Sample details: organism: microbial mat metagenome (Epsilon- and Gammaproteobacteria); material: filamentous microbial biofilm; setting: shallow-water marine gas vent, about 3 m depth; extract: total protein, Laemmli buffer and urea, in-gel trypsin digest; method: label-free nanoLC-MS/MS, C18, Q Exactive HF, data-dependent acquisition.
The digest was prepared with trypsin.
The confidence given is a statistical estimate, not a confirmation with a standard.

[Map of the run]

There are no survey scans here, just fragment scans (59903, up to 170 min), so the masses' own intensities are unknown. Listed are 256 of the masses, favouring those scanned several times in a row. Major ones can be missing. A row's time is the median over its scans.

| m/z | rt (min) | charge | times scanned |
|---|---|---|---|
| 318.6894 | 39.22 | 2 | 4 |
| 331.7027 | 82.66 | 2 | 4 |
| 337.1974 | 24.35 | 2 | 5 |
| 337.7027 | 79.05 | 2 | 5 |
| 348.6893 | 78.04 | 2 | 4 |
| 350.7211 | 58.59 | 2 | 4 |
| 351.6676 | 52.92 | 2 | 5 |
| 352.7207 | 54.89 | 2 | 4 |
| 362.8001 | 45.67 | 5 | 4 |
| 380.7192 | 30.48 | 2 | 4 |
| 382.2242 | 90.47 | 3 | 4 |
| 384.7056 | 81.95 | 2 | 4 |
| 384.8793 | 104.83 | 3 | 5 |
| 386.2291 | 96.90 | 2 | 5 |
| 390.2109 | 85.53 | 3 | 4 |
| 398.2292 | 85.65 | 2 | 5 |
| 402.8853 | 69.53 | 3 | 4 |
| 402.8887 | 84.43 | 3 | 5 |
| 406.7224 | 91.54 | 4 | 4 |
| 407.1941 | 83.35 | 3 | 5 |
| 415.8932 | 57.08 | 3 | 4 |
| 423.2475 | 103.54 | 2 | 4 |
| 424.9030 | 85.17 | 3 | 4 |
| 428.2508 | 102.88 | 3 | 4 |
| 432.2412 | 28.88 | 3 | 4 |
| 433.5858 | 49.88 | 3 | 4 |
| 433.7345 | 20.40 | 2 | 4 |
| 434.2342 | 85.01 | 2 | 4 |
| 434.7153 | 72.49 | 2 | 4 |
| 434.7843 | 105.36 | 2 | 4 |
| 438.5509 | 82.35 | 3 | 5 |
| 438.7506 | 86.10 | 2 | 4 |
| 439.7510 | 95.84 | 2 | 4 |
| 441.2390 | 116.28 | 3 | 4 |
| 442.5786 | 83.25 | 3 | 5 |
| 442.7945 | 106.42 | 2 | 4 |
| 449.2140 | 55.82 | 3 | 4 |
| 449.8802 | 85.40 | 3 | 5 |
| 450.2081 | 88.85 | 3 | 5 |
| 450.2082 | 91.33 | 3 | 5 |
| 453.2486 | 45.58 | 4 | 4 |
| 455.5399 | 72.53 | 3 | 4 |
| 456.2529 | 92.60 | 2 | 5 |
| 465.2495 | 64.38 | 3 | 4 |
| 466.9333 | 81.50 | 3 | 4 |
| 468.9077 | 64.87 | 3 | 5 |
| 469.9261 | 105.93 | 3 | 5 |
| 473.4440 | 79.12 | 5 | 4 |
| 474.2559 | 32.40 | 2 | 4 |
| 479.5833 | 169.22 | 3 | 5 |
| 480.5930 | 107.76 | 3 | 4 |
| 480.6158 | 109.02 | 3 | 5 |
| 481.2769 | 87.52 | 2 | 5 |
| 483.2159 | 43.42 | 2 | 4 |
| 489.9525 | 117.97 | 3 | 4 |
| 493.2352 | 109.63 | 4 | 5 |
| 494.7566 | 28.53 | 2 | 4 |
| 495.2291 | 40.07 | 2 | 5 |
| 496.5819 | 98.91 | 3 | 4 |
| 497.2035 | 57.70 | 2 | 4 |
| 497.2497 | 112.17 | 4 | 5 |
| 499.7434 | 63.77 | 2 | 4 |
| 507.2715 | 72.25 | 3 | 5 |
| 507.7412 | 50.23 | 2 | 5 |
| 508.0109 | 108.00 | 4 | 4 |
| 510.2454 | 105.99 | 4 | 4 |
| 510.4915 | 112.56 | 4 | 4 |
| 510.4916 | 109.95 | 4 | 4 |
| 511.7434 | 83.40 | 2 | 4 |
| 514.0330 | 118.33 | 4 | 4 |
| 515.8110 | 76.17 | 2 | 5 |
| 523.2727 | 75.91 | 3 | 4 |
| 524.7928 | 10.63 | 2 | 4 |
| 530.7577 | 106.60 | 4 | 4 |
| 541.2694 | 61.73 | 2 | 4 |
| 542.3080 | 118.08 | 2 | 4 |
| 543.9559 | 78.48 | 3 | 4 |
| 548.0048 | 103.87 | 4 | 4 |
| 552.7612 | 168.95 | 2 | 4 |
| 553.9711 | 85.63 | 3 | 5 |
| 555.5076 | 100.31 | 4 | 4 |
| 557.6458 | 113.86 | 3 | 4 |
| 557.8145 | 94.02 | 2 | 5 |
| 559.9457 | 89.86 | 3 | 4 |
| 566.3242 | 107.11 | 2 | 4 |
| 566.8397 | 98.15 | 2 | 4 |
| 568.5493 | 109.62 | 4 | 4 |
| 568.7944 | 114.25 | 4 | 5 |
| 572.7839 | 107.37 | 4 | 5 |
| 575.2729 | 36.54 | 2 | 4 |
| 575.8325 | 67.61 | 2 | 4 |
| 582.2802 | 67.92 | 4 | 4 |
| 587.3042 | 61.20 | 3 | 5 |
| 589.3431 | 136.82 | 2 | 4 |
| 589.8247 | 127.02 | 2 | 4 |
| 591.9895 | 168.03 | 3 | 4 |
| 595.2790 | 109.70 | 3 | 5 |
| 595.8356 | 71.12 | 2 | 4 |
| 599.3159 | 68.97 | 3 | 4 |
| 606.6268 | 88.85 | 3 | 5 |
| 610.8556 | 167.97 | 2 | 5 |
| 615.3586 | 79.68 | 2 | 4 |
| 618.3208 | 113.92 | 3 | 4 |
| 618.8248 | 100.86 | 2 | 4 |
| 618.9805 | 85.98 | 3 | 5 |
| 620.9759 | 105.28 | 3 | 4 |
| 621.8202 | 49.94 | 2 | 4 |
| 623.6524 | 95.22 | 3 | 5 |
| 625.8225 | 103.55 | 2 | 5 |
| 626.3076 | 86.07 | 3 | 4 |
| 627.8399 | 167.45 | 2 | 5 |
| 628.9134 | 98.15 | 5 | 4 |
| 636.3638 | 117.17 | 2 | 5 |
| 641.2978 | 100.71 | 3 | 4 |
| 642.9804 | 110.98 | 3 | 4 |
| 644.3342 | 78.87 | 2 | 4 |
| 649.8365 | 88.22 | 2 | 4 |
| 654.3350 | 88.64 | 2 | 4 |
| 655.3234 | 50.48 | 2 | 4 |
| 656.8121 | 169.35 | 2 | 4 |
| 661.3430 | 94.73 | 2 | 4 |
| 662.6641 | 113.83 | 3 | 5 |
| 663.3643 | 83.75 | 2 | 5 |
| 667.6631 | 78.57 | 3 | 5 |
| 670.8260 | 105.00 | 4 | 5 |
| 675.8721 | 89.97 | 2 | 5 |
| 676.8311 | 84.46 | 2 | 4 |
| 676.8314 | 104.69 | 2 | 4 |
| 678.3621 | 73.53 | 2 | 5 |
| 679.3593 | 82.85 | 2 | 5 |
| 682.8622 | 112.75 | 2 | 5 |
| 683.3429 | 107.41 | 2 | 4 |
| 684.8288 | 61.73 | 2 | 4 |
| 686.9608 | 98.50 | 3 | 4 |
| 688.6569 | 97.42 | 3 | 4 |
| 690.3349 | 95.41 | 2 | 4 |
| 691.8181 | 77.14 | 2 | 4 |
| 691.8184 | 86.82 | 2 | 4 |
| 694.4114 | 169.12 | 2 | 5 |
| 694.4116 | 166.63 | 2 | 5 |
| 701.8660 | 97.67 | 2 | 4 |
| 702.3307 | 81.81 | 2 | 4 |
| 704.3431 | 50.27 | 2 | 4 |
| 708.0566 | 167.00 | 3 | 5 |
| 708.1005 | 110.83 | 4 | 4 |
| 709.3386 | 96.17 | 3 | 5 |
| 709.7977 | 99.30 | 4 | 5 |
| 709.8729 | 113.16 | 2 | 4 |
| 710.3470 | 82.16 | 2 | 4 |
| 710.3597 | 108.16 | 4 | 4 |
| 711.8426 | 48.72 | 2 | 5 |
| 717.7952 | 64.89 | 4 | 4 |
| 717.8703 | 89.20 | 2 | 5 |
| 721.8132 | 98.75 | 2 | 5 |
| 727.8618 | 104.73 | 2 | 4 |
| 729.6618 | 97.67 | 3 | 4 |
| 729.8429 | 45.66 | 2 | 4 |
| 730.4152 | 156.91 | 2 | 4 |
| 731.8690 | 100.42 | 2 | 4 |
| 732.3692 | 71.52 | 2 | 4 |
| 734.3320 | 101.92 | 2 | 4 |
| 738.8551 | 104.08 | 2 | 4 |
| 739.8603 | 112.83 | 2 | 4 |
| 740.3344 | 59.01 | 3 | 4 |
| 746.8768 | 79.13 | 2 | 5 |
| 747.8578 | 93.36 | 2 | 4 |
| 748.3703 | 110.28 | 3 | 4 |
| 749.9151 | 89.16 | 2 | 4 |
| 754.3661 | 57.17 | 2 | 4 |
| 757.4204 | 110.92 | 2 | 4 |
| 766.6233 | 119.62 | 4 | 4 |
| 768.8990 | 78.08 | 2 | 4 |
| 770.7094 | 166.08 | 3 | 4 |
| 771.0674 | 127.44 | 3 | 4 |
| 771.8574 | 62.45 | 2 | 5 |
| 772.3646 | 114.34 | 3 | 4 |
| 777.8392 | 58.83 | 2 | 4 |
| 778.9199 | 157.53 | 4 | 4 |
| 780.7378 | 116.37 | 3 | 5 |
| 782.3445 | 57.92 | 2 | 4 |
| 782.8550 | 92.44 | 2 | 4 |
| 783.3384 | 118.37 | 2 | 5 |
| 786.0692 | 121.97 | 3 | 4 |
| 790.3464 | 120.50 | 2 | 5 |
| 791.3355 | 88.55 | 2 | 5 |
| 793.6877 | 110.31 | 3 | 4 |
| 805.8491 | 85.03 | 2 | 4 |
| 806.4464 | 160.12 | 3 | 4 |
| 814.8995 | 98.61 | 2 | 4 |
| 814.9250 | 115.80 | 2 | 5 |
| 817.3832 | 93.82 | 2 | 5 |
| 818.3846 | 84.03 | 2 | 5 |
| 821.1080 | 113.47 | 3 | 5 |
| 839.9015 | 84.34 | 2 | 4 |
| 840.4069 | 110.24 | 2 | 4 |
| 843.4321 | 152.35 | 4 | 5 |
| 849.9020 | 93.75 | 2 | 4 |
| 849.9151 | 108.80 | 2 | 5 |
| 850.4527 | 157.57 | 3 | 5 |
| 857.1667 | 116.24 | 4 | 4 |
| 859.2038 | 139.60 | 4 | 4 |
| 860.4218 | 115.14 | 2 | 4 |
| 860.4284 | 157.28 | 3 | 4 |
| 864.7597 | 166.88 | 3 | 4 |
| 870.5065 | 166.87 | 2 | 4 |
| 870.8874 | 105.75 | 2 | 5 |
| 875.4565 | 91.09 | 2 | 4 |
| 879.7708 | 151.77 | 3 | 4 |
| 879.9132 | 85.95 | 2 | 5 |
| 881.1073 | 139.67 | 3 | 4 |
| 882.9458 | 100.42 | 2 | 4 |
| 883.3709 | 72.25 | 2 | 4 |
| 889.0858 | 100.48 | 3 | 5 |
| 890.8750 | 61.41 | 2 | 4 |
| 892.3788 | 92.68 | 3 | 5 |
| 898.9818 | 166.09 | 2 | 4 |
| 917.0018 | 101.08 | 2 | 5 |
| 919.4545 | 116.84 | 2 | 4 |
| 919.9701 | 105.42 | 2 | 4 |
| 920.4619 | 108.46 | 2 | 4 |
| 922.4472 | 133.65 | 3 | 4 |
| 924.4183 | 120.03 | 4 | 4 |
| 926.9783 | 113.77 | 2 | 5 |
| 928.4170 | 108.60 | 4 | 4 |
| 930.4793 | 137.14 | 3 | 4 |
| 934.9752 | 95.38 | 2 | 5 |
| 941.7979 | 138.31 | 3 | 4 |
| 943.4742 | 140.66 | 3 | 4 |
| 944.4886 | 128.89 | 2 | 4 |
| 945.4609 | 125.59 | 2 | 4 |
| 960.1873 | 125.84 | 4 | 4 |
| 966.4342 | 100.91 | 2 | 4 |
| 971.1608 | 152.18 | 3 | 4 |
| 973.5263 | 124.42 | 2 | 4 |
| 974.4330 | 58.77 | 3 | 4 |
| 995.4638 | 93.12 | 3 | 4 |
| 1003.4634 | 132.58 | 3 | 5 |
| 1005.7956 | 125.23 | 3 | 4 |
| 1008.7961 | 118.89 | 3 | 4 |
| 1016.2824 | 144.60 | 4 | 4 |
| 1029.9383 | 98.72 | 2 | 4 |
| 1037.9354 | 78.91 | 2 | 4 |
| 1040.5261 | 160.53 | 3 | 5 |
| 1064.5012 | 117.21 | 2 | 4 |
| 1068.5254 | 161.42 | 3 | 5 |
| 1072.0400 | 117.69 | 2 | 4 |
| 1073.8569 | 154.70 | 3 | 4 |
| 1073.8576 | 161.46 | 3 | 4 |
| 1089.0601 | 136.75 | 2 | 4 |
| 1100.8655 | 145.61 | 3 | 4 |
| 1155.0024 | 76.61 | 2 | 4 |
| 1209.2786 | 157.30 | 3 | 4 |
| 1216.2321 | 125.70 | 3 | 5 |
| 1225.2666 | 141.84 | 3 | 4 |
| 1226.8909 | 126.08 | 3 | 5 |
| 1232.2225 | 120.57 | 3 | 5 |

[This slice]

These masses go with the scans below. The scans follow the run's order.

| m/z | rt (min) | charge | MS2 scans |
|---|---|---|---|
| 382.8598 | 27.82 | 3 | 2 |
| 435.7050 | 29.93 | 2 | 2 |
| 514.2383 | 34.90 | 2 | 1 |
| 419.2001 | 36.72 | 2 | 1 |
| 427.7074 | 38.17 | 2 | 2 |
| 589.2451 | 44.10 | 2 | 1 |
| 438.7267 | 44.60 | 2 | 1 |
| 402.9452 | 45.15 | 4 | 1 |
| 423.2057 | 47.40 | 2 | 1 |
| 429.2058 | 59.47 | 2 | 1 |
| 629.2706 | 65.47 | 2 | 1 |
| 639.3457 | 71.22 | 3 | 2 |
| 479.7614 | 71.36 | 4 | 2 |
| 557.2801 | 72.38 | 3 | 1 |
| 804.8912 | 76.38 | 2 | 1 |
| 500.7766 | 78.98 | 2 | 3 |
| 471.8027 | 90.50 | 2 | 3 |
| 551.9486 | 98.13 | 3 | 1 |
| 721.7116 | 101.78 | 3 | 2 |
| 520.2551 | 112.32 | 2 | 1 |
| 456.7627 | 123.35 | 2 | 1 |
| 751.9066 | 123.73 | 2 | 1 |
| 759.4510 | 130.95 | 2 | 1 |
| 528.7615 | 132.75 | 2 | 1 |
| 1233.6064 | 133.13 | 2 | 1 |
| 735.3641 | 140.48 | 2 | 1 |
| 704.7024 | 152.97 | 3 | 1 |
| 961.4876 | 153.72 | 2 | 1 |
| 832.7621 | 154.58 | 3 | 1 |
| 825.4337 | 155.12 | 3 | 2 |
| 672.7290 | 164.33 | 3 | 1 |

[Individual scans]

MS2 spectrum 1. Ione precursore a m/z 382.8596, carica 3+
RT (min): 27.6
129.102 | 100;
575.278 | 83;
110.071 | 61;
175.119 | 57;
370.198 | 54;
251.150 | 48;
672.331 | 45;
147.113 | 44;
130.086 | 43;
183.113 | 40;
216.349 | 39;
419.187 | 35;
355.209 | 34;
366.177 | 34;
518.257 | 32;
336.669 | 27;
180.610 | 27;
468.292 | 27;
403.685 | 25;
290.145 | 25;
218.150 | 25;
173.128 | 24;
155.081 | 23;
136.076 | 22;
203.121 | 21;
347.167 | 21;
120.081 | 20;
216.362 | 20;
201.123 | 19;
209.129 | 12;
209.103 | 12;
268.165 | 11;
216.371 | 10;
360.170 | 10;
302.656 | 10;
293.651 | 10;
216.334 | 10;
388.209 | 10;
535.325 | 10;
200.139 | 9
Top candidate: HLHSPGVEDR [0.99]
What each peak is:
110.071 imm(H)
155.081 internal PG
175.119 y1
251.150 b2
290.145 y2
336.669 y6^2
370.198 b3-H2O
388.209 b3
419.187 y3
518.257 y4
575.278 y5
672.331 y6

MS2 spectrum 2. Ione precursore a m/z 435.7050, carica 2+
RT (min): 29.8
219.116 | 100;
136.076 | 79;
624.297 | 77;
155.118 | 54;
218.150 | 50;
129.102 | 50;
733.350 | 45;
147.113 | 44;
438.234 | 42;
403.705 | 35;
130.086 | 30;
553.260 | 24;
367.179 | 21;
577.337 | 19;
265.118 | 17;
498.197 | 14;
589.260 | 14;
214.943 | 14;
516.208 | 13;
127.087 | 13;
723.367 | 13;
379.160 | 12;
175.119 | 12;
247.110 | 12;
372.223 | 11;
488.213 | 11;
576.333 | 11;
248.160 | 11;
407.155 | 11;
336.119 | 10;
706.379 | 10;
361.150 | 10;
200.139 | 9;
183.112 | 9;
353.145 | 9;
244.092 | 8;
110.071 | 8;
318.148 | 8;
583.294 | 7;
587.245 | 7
Top candidate: M[+15.9949]VADGYAK [0.99]
What each peak is:
129.102 y1-H2O
130.086 y1-NH3
136.076 imm(Y)
147.113 y1
183.112 b2-CH4SO
200.139 y2-H2O
218.150 y2
219.116 a2
244.092 internal ADG
247.110 b2
318.148 b3
336.119 internal DGY
403.705 precursor-CH4SO^2
407.155 internal ADGY
438.234 y4
553.260 y5
589.260 b6-CH4SO
624.297 y6
723.367 y7

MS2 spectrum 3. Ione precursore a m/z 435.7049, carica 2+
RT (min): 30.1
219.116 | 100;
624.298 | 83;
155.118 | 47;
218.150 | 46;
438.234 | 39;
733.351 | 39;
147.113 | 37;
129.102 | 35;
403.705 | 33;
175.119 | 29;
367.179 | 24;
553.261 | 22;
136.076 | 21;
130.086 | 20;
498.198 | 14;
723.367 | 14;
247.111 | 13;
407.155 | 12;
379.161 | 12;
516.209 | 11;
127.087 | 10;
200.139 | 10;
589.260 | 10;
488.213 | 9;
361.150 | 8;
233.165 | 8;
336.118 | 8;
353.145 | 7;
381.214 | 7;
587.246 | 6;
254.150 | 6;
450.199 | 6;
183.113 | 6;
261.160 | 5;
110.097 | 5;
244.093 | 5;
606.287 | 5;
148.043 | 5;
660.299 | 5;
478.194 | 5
The same precursor as scan 2 and at about the same time. Shared peaks include scan 2's b2, y1, y2, y4, y5, y6 and y7.
Top candidate: M[+15.9949]VADGYAK [0.99]
What each peak is:
129.102 y1-H2O
130.086 y1-NH3
136.076 imm(Y)
147.113 y1
183.113 b2-CH4SO
200.139 y2-H2O
218.150 y2
219.116 a2
244.093 internal ADG
247.111 b2
254.150 b3-CH4SO
336.118 internal DGY
381.214 y3
403.705 precursor-CH4SO^2
407.155 internal ADGY
438.234 y4
553.261 y5
589.260 b6-CH4SO
606.287 y6-H2O
624.298 y6
660.299 b7-CH4SO
723.367 y7

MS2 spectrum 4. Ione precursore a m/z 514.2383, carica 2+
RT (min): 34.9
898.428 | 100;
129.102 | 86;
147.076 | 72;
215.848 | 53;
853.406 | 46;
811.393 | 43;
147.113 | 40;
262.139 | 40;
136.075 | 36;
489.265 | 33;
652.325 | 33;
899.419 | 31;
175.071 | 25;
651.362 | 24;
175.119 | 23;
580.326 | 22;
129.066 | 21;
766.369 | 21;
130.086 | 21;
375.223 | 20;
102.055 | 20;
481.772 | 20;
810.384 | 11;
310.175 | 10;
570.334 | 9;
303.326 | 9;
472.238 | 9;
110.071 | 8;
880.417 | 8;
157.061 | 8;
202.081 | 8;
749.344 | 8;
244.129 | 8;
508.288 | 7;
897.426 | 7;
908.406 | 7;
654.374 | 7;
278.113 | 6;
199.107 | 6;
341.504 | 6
Top candidate: SSSNYNLDK [0.99]
What each peak is:
129.102 y1-H2O
130.086 y1-NH3
136.075 imm(Y)
147.076 a2
147.113 y1
157.061 b2-H2O
175.071 b2
202.081 internal SN
244.129 y2-H2O
262.139 y2
278.113 internal NY
375.223 y3
472.238 y4-NH3
489.265 y4
652.325 y5
749.344 y6-NH3
766.369 y6
853.406 y7

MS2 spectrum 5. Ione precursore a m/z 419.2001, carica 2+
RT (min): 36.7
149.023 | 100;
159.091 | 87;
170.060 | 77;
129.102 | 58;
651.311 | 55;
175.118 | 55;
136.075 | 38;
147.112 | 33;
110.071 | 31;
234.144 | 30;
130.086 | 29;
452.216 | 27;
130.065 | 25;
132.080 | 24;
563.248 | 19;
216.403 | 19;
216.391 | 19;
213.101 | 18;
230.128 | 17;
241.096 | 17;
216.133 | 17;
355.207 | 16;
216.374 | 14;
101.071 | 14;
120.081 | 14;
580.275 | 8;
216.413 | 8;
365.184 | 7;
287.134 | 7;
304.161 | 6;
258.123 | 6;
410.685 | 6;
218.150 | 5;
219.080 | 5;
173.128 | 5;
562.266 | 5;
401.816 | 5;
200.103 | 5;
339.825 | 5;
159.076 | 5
Top candidate: WAQSMSK [0.98]
What each peak is:
101.071 imm(Q)
129.102 y1-H2O
130.086 y1-NH3
147.112 y1
159.091 imm(W)
216.133 y2-H2O
230.128 a2
234.144 y2
258.123 b2
287.134 internal AQS
365.184 y3
410.685 precursor-NH3^2
452.216 y4
562.266 y5-H2O
563.248 y5-NH3
580.275 y5
651.311 y6

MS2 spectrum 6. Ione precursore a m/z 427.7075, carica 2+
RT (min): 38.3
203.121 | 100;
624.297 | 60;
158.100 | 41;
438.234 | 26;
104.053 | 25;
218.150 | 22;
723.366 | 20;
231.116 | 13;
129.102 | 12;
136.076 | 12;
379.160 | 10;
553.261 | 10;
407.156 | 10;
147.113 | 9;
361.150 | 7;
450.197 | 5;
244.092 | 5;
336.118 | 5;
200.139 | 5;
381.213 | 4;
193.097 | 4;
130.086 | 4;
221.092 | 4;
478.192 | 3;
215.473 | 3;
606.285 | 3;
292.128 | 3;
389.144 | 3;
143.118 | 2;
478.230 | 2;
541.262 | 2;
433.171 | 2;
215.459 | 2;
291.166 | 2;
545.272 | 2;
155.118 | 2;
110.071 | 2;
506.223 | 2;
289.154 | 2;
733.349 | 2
Relative to scan 3, the neutral mass is about 15.99 Da lighter. Recurring here: scan 3's y1, y2, y3, y4, y5, y6 and y7. Shifted by that mass: scan 3's b2 to 231.116.
Top candidate: MVADGYAK [0.99]
What each peak is:
104.053 imm(M)
129.102 y1-H2O
130.086 y1-NH3
136.076 imm(Y)
147.113 y1
193.097 internal GY-CO
200.139 y2-H2O
203.121 a2
218.150 y2
221.092 internal GY
231.116 b2
244.092 internal ADG
292.128 internal GYA
336.118 internal DGY
381.213 y3
407.156 internal ADGY
438.234 y4
553.261 y5
606.285 y6-H2O
624.297 y6
723.366 y7

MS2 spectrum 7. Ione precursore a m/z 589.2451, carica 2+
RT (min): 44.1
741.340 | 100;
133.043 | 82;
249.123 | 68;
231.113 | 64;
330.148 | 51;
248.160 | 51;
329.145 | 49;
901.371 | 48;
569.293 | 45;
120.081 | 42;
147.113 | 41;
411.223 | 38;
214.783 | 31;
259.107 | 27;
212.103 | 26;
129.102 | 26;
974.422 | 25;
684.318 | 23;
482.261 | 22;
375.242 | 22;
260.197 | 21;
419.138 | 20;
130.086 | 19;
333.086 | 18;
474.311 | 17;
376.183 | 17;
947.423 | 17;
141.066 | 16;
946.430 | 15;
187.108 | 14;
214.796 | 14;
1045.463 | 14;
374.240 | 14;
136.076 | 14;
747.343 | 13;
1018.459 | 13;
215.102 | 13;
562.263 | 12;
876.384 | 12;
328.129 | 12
Top candidate: EFC[+57.0215]GDSAYTK [0.99]
What each peak is:
120.081 imm(F)
129.102 y1-H2O
130.086 y1-NH3
133.043 imm(C(cam))
136.076 imm(Y)
147.113 y1
248.160 y2
249.123 a2
259.107 b2-H2O
333.086 internal C[+57.0215]GD
411.223 y3
419.138 b3-H2O
482.261 y4
569.293 y5
684.318 y6
741.340 y7
901.371 y8

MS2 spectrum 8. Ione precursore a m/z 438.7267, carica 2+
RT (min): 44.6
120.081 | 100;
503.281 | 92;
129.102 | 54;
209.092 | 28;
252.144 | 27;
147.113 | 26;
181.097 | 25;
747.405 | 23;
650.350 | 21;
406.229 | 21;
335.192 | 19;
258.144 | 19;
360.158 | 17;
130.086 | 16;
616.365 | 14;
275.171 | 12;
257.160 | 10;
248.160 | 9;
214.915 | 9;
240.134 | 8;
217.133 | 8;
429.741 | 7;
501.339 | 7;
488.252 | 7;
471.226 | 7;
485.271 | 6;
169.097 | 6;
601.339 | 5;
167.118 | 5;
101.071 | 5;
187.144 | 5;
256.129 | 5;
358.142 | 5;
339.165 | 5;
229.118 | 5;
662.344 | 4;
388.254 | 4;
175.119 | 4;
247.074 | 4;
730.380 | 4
Top candidate: EPFPASTK [0.99]
What each peak is:
120.081 imm(F)
129.102 y1-H2O
130.086 y1-NH3
147.113 y1
169.097 internal PA
209.092 b2-H2O
248.160 y2
252.144 y5^2
256.129 internal PAS
335.192 y3
406.229 y4
471.226 b4
485.271 y5-H2O
503.281 y5
650.350 y6
730.380 y7-NH3
747.405 y7

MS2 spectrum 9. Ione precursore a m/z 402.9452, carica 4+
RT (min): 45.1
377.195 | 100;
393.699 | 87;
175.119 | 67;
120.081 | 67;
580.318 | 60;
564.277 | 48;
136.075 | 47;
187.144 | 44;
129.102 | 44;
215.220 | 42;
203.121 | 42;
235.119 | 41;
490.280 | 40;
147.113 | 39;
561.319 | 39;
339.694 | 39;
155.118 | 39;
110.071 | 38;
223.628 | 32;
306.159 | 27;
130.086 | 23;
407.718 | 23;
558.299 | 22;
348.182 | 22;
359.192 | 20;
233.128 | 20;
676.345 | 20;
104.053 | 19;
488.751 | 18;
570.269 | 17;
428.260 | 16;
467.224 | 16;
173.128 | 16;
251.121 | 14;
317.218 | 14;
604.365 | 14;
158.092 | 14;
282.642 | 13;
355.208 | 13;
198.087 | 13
Top candidate: VMFGSDSAPHPQHAK [0.90]
What each peak is:
104.053 imm(M)
110.071 imm(H)
120.081 imm(F)
129.102 y1-H2O
130.086 y1-NH3
147.113 y1
203.121 a2
355.208 y3
359.192 y6^2
407.718 y7^2
580.318 y5

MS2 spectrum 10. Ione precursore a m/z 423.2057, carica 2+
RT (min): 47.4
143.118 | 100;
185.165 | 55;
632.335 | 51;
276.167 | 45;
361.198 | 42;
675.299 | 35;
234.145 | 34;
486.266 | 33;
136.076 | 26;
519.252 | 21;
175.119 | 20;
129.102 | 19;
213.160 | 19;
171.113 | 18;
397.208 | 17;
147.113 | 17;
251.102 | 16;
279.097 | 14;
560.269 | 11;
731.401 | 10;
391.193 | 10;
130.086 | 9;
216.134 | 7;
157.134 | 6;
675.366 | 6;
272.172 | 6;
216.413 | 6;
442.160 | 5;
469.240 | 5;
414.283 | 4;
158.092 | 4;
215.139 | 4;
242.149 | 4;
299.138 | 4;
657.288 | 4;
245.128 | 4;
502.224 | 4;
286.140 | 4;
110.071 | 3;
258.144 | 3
Top candidate: GLDYYSK [0.85]; else other [0.15]
What each peak is:
129.102 y1-H2O
130.086 y1-NH3
136.076 imm(Y)
143.118 a2
147.113 y1
171.113 b2
216.134 y2-H2O
234.145 y2
251.102 internal YS
258.144 a3
279.097 internal DY
286.140 b3
397.208 y3
442.160 internal DYY
560.269 y4
657.288 y5-H2O
675.299 y5

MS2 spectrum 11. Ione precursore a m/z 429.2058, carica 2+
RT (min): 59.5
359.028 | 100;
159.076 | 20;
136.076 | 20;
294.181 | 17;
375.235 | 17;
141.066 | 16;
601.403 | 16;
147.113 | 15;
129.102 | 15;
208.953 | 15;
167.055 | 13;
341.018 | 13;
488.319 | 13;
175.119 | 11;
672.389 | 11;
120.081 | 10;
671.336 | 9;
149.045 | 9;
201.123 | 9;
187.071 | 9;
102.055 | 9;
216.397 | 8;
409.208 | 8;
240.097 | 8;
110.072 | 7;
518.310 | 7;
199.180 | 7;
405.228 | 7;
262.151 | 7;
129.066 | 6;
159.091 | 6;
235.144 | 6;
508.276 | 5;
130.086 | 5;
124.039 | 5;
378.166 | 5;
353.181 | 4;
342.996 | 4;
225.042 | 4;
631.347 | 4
Top candidate: GEYVDFK [0.90]
What each peak is:
102.055 imm(E)
120.081 imm(F)
129.102 y1-H2O
130.086 y1-NH3
136.076 imm(Y)
147.113 y1
159.076 a2
187.071 b2
294.181 y2
378.166 internal YVD
409.208 y3
508.276 y4
671.336 y5

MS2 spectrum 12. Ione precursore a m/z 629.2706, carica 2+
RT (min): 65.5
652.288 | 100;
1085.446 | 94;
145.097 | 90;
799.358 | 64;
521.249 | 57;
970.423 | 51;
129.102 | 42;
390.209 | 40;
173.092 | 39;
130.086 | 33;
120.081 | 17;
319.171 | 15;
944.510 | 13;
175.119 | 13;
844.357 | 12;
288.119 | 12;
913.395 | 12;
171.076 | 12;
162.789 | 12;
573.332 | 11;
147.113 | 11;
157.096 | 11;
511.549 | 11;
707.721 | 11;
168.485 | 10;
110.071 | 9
Top candidate: TADGNFMMAGSR [0.99]
What each peak is:
120.081 imm(F)
145.097 a2
173.092 b2
175.119 y1
288.119 b3
319.171 y3
390.209 y4
521.249 y5
652.288 y6
799.358 y7
913.395 y8
970.423 y9
1085.446 y10

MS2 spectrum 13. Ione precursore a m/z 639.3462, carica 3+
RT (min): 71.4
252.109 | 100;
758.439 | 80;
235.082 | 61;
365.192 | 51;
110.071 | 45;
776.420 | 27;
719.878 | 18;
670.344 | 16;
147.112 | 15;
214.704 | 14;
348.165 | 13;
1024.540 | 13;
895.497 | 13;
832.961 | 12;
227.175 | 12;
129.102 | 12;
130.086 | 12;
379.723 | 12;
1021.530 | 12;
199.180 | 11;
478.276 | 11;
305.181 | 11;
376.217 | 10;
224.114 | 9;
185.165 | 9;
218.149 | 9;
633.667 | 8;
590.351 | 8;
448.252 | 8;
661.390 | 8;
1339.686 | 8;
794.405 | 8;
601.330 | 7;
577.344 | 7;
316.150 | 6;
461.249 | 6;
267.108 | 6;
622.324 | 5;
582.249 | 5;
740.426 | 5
Top candidate: NHIIVSEVEHPATIASAK [0.99]
What each peak is:
110.071 imm(H)
129.102 y1-H2O
130.086 y1-NH3
147.112 y1
199.180 internal II-CO
218.149 y2
224.114 a2
227.175 internal II
235.082 b2-NH3
252.109 b2
267.108 internal EH
305.181 y3
316.150 internal VSE
348.165 b3-NH3
365.192 b3
376.217 y4
379.723 y8^2
448.252 y9^2
461.249 b4-NH3
478.276 b4
577.344 b5
590.351 y6
601.330 y17^3
633.667 precursor-NH3^3
661.390 y7
670.344 y13^2
719.878 y14^2
740.426 y8-H2O
758.439 y8
776.420 y15^2
832.961 y16^2
895.497 y9
1021.530 b9
1024.540 y10
1339.686 y13

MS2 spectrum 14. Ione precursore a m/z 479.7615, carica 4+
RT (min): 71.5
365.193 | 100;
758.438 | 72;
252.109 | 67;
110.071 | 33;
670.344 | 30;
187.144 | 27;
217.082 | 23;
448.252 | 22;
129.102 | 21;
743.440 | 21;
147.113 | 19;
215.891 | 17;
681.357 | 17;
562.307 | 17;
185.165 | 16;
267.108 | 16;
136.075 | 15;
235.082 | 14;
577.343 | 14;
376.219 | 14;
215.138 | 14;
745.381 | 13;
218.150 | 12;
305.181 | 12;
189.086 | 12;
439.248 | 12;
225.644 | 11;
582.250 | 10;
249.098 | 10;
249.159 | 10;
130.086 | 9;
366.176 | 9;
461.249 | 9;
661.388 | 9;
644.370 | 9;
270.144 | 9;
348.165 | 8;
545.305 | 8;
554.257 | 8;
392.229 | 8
Same neutral mass as scan 13, at another charge and at about the same time. The peaks in common include scan 13's y1, y2, y3, y4, y7, y8, y9^2 and y13^2.
Top candidate: NHIIVSEVEHPATIASAK [0.99]
What each peak is:
110.071 imm(H)
129.102 y1-H2O
130.086 y1-NH3
147.113 y1
187.144 internal TI-CO
189.086 internal SE-CO
215.138 internal TI
217.082 internal SE
218.150 y2
235.082 b2-NH3
249.098 internal EH-H2O
252.109 b2
267.108 internal EH
270.144 internal PAT
305.181 y3
348.165 b3-NH3
365.193 b3
366.176 internal VEH
376.219 y4
439.248 y9-H2O^2
448.252 y9^2
461.249 b4-NH3
562.307 y11^2
577.343 b5
661.388 y7
670.344 y13^2
758.438 y8

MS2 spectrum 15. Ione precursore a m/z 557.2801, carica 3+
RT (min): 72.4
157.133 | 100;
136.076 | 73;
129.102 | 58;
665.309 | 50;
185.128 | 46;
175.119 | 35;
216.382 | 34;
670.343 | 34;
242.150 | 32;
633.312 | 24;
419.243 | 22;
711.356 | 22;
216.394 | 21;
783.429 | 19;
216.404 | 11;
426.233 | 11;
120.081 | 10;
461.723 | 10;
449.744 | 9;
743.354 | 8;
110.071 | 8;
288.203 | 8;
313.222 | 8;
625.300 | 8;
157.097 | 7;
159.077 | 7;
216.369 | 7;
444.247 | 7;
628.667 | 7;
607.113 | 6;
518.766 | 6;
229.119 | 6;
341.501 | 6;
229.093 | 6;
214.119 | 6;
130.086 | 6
Top candidate: AIGVGGGGGNM[+15.9949]INHMIR [0.99]
What each peak is:
110.071 imm(H)
129.102 internal GV-CO
157.097 internal GV
157.133 a2
175.119 y1
185.128 b2
214.119 internal GVG
229.093 internal GGN
242.150 b3
288.203 y2
419.243 y3
633.312 y13-CH4SO^2
665.309 y13^2
670.343 y5
711.356 y15-CH4SO^2
743.354 y15^2
783.429 y6

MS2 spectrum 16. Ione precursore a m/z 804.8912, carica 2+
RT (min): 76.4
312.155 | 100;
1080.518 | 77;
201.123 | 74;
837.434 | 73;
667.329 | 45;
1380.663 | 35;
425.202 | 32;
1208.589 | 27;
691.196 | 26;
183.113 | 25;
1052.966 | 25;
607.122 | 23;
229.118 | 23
Top candidate: EVTAQDQGIELYDK [0.90]
What each peak is:
201.123 a2
229.118 b2
312.155 b3-H2O
425.202 y3
667.329 y5
837.434 y7
1080.518 y9
1208.589 y10
1380.663 y12

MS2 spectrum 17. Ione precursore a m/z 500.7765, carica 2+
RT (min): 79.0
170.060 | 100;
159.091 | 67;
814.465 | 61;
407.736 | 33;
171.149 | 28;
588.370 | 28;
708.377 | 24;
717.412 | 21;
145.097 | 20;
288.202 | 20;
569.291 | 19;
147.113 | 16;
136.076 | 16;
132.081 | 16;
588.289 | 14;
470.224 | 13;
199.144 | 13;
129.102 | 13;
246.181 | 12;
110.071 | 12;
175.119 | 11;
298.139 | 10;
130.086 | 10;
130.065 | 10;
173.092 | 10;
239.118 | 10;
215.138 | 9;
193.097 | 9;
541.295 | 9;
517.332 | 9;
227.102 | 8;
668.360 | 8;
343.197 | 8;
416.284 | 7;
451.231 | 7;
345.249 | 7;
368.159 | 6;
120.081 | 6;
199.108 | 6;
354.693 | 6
Top candidate: WPEATAVVK [0.99]
What each peak is:
129.102 y1-H2O
130.086 y1-NH3
147.113 y1
159.091 imm(W)
246.181 y2
298.139 internal PEA
343.197 internal ATAV
345.249 y3
407.736 y8^2
416.284 y4
470.224 internal PEATA
517.332 y5
569.291 internal PEATAV
588.370 y6
717.412 y7
814.465 y8

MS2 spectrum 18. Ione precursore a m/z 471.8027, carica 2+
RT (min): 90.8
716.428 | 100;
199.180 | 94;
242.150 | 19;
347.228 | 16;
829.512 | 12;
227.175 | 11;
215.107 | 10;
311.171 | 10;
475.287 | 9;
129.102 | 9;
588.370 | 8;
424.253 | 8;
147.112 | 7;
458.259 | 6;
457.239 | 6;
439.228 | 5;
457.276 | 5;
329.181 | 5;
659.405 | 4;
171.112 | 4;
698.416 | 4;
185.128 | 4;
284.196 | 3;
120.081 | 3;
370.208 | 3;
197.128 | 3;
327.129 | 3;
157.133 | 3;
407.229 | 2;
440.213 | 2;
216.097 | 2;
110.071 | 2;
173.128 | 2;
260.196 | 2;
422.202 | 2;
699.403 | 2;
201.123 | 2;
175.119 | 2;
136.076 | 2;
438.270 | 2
Top candidate: LIGALQSIK [0.99]
What each peak is:
129.102 y1-H2O
147.112 y1
157.133 internal AL-CO
171.112 internal IG
173.128 internal SI-CO
185.128 internal AL
199.180 a2
201.123 internal SI
216.097 internal QS
227.175 b2
242.150 internal LQ
260.196 y2
284.196 b3
311.171 internal LQS-H2O
329.181 internal LQS
347.228 y3
370.208 internal GALQ
457.276 y4-H2O
458.259 y4-NH3
475.287 y4
588.370 y5
659.405 y6
698.416 y7-H2O
699.403 y7-NH3
716.428 y7
829.512 y8

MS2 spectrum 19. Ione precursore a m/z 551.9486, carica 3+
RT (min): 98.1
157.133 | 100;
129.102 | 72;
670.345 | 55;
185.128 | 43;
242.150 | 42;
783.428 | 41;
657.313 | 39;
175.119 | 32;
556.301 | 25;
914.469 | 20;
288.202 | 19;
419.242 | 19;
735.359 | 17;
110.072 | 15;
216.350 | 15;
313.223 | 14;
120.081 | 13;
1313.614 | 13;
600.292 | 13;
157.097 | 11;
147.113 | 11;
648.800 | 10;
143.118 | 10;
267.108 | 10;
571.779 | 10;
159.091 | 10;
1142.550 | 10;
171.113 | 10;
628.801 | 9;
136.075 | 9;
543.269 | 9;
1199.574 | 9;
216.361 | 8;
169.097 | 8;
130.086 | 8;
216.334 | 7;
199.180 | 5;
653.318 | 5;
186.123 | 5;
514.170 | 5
Against scan 15, the neutral mass is about 15.99 Da lighter. Recurring here: that scan's b2, b3, y1, y2, y3, y5 and y6. Shifted by that mass, divided by the ion's charge: that scan's y13^2 to 657.313, y15^2 to 735.359.
Top candidate: AIGVGGGGGNMINHMIR [0.99]
What each peak is:
110.072 imm(H)
129.102 internal GV-CO
143.118 internal IG-CO
157.097 internal GV
157.133 a2
171.113 internal IG
175.119 y1
185.128 b2
242.150 b3
288.202 y2
419.242 y3
543.269 y9^2
556.301 y4
571.779 y10^2
600.292 y11^2
628.801 y12^2
648.800 y13-NH3^2
653.318 y5-NH3
657.313 y13^2
670.345 y5
735.359 y15^2
783.428 y6
914.469 y7
1142.550 y10
1199.574 y11
1313.614 y13

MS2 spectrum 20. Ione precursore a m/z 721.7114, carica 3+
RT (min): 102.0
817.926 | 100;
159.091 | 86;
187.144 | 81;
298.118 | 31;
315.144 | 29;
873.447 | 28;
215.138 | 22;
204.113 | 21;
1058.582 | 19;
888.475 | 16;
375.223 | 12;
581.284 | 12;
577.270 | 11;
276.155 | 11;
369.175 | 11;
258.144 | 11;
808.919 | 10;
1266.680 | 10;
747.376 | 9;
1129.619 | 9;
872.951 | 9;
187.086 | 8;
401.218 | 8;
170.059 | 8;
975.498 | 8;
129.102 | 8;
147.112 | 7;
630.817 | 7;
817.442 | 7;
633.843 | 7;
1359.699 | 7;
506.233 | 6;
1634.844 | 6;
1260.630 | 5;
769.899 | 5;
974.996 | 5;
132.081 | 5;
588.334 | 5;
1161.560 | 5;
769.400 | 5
Top candidate: TLWQPGVDHAGIATQNVVEK [0.99]
What each peak is:
129.102 y1-H2O
147.112 y1
159.091 imm(W)
187.144 a2
215.138 b2
258.144 y2-H2O
276.155 y2
315.144 internal WQ
369.175 internal PGVD
375.223 y3
401.218 b3
506.233 internal PGVDH
577.270 internal PGVDHA
588.334 y5
633.843 y12^2
769.400 y15^2
769.899 y15^2 M+1
808.919 y16-H2O^2
817.442 y7
817.926 y16^2
872.951 y17-H2O^2
873.447 y17-NH3^2
888.475 y8
974.996 y18^2
975.498 y18^2 M+1
1058.582 y10
1129.619 y11
1266.680 y12
1634.844 y16

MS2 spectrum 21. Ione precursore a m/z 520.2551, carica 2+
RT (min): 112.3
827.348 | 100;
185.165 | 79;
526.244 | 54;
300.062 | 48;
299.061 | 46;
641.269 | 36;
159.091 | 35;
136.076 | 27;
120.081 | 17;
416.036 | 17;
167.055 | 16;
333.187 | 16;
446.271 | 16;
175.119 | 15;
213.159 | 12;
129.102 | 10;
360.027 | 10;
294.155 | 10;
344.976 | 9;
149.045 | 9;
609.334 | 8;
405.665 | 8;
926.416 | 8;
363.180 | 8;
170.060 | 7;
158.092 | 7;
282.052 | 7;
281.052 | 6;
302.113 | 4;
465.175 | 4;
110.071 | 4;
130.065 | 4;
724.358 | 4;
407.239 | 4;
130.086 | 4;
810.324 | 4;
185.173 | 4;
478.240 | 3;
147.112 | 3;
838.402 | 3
Top candidate: LVWDYMGR [0.99]
What each peak is:
136.076 imm(Y)
158.092 y1-NH3
159.091 imm(W)
175.119 y1
185.165 a2
213.159 b2
302.113 internal WD
363.180 y3
405.665 y6-NH3^2
465.175 internal WDY
526.244 y4
641.269 y5
810.324 y6-NH3
827.348 y6
926.416 y7

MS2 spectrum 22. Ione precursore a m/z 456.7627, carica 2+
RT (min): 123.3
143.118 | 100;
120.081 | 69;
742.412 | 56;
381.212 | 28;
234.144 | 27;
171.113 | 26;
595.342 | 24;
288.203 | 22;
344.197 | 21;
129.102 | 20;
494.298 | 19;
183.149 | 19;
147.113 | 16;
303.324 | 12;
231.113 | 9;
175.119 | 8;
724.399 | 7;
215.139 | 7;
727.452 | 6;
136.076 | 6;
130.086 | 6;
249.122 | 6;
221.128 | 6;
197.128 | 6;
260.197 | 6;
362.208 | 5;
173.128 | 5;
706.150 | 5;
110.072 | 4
Top candidate: AVFTLFSK [0.98]
What each peak is:
120.081 imm(F)
129.102 y1-H2O
130.086 y1-NH3
143.118 a2
147.113 y1
171.113 b2
197.128 internal TL-H2O
215.139 internal TL
221.128 internal FT-CO
231.113 internal FT-H2O
234.144 y2
249.122 internal FT
344.197 internal FTL-H2O
362.208 internal FTL
381.212 y3
494.298 y4
595.342 y5
724.399 y6-H2O
742.412 y6

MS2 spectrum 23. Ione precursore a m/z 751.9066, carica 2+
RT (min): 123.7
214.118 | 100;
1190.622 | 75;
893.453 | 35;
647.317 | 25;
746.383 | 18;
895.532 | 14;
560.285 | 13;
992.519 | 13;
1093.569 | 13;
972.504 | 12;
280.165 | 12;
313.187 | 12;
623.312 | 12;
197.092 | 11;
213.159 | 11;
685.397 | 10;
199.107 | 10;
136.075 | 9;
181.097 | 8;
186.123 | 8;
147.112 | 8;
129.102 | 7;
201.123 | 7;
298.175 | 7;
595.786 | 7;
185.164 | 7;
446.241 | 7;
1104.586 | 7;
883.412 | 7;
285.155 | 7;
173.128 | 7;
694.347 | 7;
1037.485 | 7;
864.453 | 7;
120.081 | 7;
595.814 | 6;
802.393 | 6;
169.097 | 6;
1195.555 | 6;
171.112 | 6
Top candidate: VNVPTVFVSGGPMAK [0.99]
What each peak is:
120.081 imm(F)
129.102 y1-H2O
147.112 y1
171.112 internal PT-CO
181.097 internal PT-H2O
186.123 a2
197.092 b2-NH3
199.107 internal PT
201.123 y2-NH3
214.118 b2
280.165 internal VPT-H2O
298.175 internal VPT
313.187 b3
446.241 y4
560.285 y6
595.814 y12^2
647.317 y7
746.383 y8
893.453 y9
992.519 y10
1093.569 y11
1190.622 y12

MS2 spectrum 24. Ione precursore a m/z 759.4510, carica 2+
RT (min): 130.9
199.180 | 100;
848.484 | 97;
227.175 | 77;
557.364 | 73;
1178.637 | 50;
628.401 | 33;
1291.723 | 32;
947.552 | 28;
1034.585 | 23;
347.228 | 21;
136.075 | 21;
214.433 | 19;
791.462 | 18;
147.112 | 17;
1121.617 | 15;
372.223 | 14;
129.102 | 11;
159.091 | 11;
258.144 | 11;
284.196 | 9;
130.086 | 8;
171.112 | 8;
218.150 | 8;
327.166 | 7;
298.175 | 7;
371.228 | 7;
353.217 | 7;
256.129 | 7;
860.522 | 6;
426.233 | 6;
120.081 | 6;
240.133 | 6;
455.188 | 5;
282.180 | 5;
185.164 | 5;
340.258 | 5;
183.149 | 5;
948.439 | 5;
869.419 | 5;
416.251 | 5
Top candidate: LILGSSVGYAPISIK [0.99]
What each peak is:
129.102 y1-H2O
130.086 y1-NH3
136.075 imm(Y)
147.112 y1
171.112 internal LG
199.180 a2
227.175 b2
240.133 internal LGS-H2O
258.144 internal LGS
282.180 internal API
284.196 internal ILG
298.175 internal PIS
340.258 b3
347.228 y3
371.228 internal ILGS
557.364 y5
628.401 y6
791.462 y7
848.484 y8
947.552 y9
1034.585 y10
1121.617 y11
1178.637 y12
1291.723 y13

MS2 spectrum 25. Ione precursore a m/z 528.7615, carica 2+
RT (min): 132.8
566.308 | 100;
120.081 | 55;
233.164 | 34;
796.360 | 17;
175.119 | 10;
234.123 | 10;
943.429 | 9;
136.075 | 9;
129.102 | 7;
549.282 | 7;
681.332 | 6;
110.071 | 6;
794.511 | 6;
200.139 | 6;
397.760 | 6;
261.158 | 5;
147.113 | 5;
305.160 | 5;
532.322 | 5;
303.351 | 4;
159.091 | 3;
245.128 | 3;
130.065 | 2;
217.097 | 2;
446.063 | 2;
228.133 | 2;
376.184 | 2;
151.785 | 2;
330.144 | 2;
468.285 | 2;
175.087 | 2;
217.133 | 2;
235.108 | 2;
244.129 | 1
Top candidate: LFN[+0.9840]DPFFR [0.99]
What each peak is:
120.081 imm(F)
175.119 y1
217.133 internal PF-CO
233.164 a2
245.128 internal PF
261.158 b2
305.160 y2-NH3
376.184 b3
549.282 y4-NH3
566.308 y4
681.332 y5
796.360 y6
943.429 y7

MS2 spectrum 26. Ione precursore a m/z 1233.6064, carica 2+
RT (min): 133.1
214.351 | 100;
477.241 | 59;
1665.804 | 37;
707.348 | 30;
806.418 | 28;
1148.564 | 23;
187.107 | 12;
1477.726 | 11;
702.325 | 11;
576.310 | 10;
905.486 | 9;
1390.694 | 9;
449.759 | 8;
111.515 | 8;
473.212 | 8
Top candidate: unassigned

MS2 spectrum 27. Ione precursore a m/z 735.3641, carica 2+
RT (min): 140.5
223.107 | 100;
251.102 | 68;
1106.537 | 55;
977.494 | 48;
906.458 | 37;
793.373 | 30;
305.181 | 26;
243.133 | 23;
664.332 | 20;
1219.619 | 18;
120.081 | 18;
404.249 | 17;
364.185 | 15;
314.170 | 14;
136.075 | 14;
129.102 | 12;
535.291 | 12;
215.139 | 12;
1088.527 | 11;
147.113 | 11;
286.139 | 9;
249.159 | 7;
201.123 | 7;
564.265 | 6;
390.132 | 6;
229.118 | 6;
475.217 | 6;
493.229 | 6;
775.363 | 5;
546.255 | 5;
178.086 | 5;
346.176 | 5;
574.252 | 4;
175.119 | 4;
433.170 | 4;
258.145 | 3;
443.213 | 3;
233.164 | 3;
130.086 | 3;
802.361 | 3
Top candidate: SYIEALEEMVGTK [0.99]
What each peak is:
129.102 y1-H2O
130.086 y1-NH3
136.075 imm(Y)
147.113 y1
215.139 internal IE-CO
223.107 a2
243.133 internal IE
251.102 b2
258.145 internal VGT
305.181 y3
314.170 internal IEA
346.176 b3-H2O
364.185 b3
390.132 internal EEM
404.249 y4
443.213 internal EALE
475.217 b4-H2O
493.229 b4
535.291 y5
546.255 b5-H2O
564.265 b5
664.332 y6
775.363 y7-H2O
793.373 y7
906.458 y8
977.494 y9
1088.527 y10-H2O
1106.537 y10
1219.619 y11

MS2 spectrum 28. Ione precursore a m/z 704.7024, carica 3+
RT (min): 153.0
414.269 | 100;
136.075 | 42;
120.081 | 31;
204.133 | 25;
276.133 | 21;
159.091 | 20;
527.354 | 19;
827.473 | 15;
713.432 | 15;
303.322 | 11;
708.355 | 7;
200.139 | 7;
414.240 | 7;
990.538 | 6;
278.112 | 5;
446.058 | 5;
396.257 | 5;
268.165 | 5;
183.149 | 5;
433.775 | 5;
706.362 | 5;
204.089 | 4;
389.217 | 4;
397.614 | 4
Top candidate: not identified

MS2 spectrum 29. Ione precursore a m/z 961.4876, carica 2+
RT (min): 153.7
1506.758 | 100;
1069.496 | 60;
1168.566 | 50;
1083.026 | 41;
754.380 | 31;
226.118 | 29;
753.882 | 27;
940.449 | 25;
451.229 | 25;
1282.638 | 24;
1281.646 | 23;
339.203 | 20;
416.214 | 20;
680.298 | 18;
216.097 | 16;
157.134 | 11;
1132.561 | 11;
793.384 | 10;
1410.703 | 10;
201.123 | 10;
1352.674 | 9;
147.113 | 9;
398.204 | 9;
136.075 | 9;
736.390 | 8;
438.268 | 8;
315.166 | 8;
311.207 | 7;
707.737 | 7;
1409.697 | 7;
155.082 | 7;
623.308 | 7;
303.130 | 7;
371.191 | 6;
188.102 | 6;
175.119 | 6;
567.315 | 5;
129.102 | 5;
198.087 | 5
Top candidate: LSNTPGALVEFLNDFER [0.99]
What each peak is:
155.082 internal PG
175.119 y1
188.102 internal NT-CO
198.087 internal NT-H2O
201.123 b2
216.097 internal NT
226.118 internal PGA
303.130 internal SNT
315.166 b3
339.203 internal PGAL
398.204 b4-H2O
416.214 b4
438.268 internal PGALV
451.229 y3
567.315 internal PGALVE
623.308 b7-H2O
680.298 y5
753.882 y13^2
754.380 y13^2 M+1
793.384 y6
940.449 y7
1069.496 y8
1168.566 y9
1281.646 y10
1282.638 y10 M+1
1352.674 y11
1409.697 y12
1410.703 y12 M+1
1506.758 y13

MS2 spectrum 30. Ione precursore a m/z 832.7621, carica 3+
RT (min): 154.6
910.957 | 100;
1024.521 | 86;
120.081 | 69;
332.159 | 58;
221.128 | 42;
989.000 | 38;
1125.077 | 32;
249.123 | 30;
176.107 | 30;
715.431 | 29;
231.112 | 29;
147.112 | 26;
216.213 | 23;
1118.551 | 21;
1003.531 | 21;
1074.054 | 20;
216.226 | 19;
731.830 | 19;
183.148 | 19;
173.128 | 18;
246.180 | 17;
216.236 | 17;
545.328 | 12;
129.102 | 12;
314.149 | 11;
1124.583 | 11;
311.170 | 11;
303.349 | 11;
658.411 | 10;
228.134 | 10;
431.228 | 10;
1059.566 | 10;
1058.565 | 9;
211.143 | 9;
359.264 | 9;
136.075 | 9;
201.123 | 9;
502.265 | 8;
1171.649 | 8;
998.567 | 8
Top candidate: FTTVAGVPIEDLLDSEEIGEIVK with a sodium ion in place of a proton (+21.982 Da); the site is not settled [0.90]
What each peak is:
120.081 imm(F)
129.102 y1-H2O
147.112 y1
173.128 internal TV-CO
183.148 internal PI-CO
201.123 internal TV
211.143 internal PI
221.128 a2
228.134 internal VAG
231.112 b2-H2O
246.180 y2
249.123 b2
332.159 b3-H2O
359.264 y3
431.228 b4-H2O
502.265 y9^2
545.328 y5
658.411 y6
910.957 y16^2
989.000 y18^2
1003.531 y9
1024.521 y19^2
1074.054 y20^2
1118.551 y10
1124.583 y21^2

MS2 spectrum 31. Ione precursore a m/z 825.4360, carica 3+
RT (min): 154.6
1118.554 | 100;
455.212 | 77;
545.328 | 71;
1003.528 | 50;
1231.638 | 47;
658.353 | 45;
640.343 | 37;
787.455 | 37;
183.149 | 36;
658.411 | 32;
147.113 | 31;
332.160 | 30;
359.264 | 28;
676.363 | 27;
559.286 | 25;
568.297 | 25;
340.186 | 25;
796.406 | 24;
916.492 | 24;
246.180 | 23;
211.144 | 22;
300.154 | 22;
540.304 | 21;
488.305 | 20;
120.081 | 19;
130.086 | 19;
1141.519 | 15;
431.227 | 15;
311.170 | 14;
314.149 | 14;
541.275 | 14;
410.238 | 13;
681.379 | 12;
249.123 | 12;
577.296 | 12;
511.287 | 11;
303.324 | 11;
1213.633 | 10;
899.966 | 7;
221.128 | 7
Against scan 30, the neutral mass is about 21.98 Da lighter. Recurring here: scan 30's b2, y1, y2, y3, y5, y6, y9 and y10. Shifted by that mass, divided by the ion's charge: that scan's y16^2 to 899.966.
Top candidate: FTTVAGVPIEDLLDSEEIGEIVK [0.99]
What each peak is:
120.081 imm(F)
130.086 y1-NH3
147.113 y1
183.149 internal PI-CO
211.144 internal PI
221.128 a2
246.180 y2
249.123 b2
300.154 internal EIG
332.160 b3-H2O
340.186 internal PIE
359.264 y3
431.227 b4-H2O
455.212 internal PIED
488.305 y4
545.328 y5
559.286 b6-H2O
568.297 internal PIEDL
577.296 b6
658.353 b7-H2O
658.411 y6
676.363 b7
681.379 internal PIEDLL
787.455 y7
899.966 y16^2
916.492 y8
1003.528 y9
1118.554 y10
1213.633 y11-H2O
1231.638 y11

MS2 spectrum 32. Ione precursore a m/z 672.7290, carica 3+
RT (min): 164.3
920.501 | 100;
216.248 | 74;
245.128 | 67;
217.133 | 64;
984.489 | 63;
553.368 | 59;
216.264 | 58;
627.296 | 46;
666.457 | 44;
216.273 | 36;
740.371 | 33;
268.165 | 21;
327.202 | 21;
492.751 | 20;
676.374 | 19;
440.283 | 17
Top candidate: VVQIILPVAVPFIFTGM[+15.9949]R [0.90]
What each peak is:
217.133 internal PF-CO
245.128 internal PF
268.165 internal PVA
327.202 b3
440.283 b4
492.751 y8^2
553.368 b5
627.296 y5
666.457 b6
676.374 y6-CH4SO
740.371 y6
920.501 y8-CH4SO
984.489 y8

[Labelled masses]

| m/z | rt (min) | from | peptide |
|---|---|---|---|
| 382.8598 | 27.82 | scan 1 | HLHSPGVEDR |
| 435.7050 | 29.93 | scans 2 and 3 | M[+15.9949]VADGYAK |
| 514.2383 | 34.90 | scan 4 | SSSNYNLDK |
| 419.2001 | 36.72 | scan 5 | WAQSMSK |
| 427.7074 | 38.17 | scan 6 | MVADGYAK |
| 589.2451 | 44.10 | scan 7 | EFC[+57.0215]GDSAYTK |
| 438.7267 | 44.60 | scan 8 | EPFPASTK |
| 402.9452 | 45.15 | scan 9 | VMFGSDSAPHPQHAK |
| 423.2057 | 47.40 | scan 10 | GLDYYSK |
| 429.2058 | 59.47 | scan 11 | GEYVDFK |
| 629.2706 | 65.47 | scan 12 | TADGNFMMAGSR |
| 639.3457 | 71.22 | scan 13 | NHIIVSEVEHPATIASAK |
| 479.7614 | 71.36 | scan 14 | NHIIVSEVEHPATIASAK |
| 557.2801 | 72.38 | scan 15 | AIGVGGGGGNM[+15.9949]INHMIR |
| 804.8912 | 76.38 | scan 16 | EVTAQDQGIELYDK |
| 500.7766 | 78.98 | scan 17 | WPEATAVVK |
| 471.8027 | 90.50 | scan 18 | LIGALQSIK |
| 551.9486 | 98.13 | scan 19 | AIGVGGGGGNMINHMIR |
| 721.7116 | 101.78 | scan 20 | TLWQPGVDHAGIATQNVVEK |
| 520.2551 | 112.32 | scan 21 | LVWDYMGR |
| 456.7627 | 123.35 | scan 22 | AVFTLFSK |
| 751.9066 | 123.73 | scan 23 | VNVPTVFVSGGPMAK |
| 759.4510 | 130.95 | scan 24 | LILGSSVGYAPISIK |
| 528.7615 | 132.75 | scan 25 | LFN[+0.9840]DPFFR |
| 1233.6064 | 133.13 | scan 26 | unassigned |
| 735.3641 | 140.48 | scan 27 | SYIEALEEMVGTK |
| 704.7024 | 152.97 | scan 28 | unassigned |
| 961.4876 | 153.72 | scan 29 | LSNTPGALVEFLNDFER |
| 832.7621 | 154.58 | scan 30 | FTTVAGVPIEDLLDSEEIGEIVK with a sodium ion in place of a proton (+21.982 Da) (unlocalised) |
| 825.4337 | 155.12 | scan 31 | FTTVAGVPIEDLLDSEEIGEIVK |
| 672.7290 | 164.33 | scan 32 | VVQIILPVAVPFIFTGM[+15.9949]R |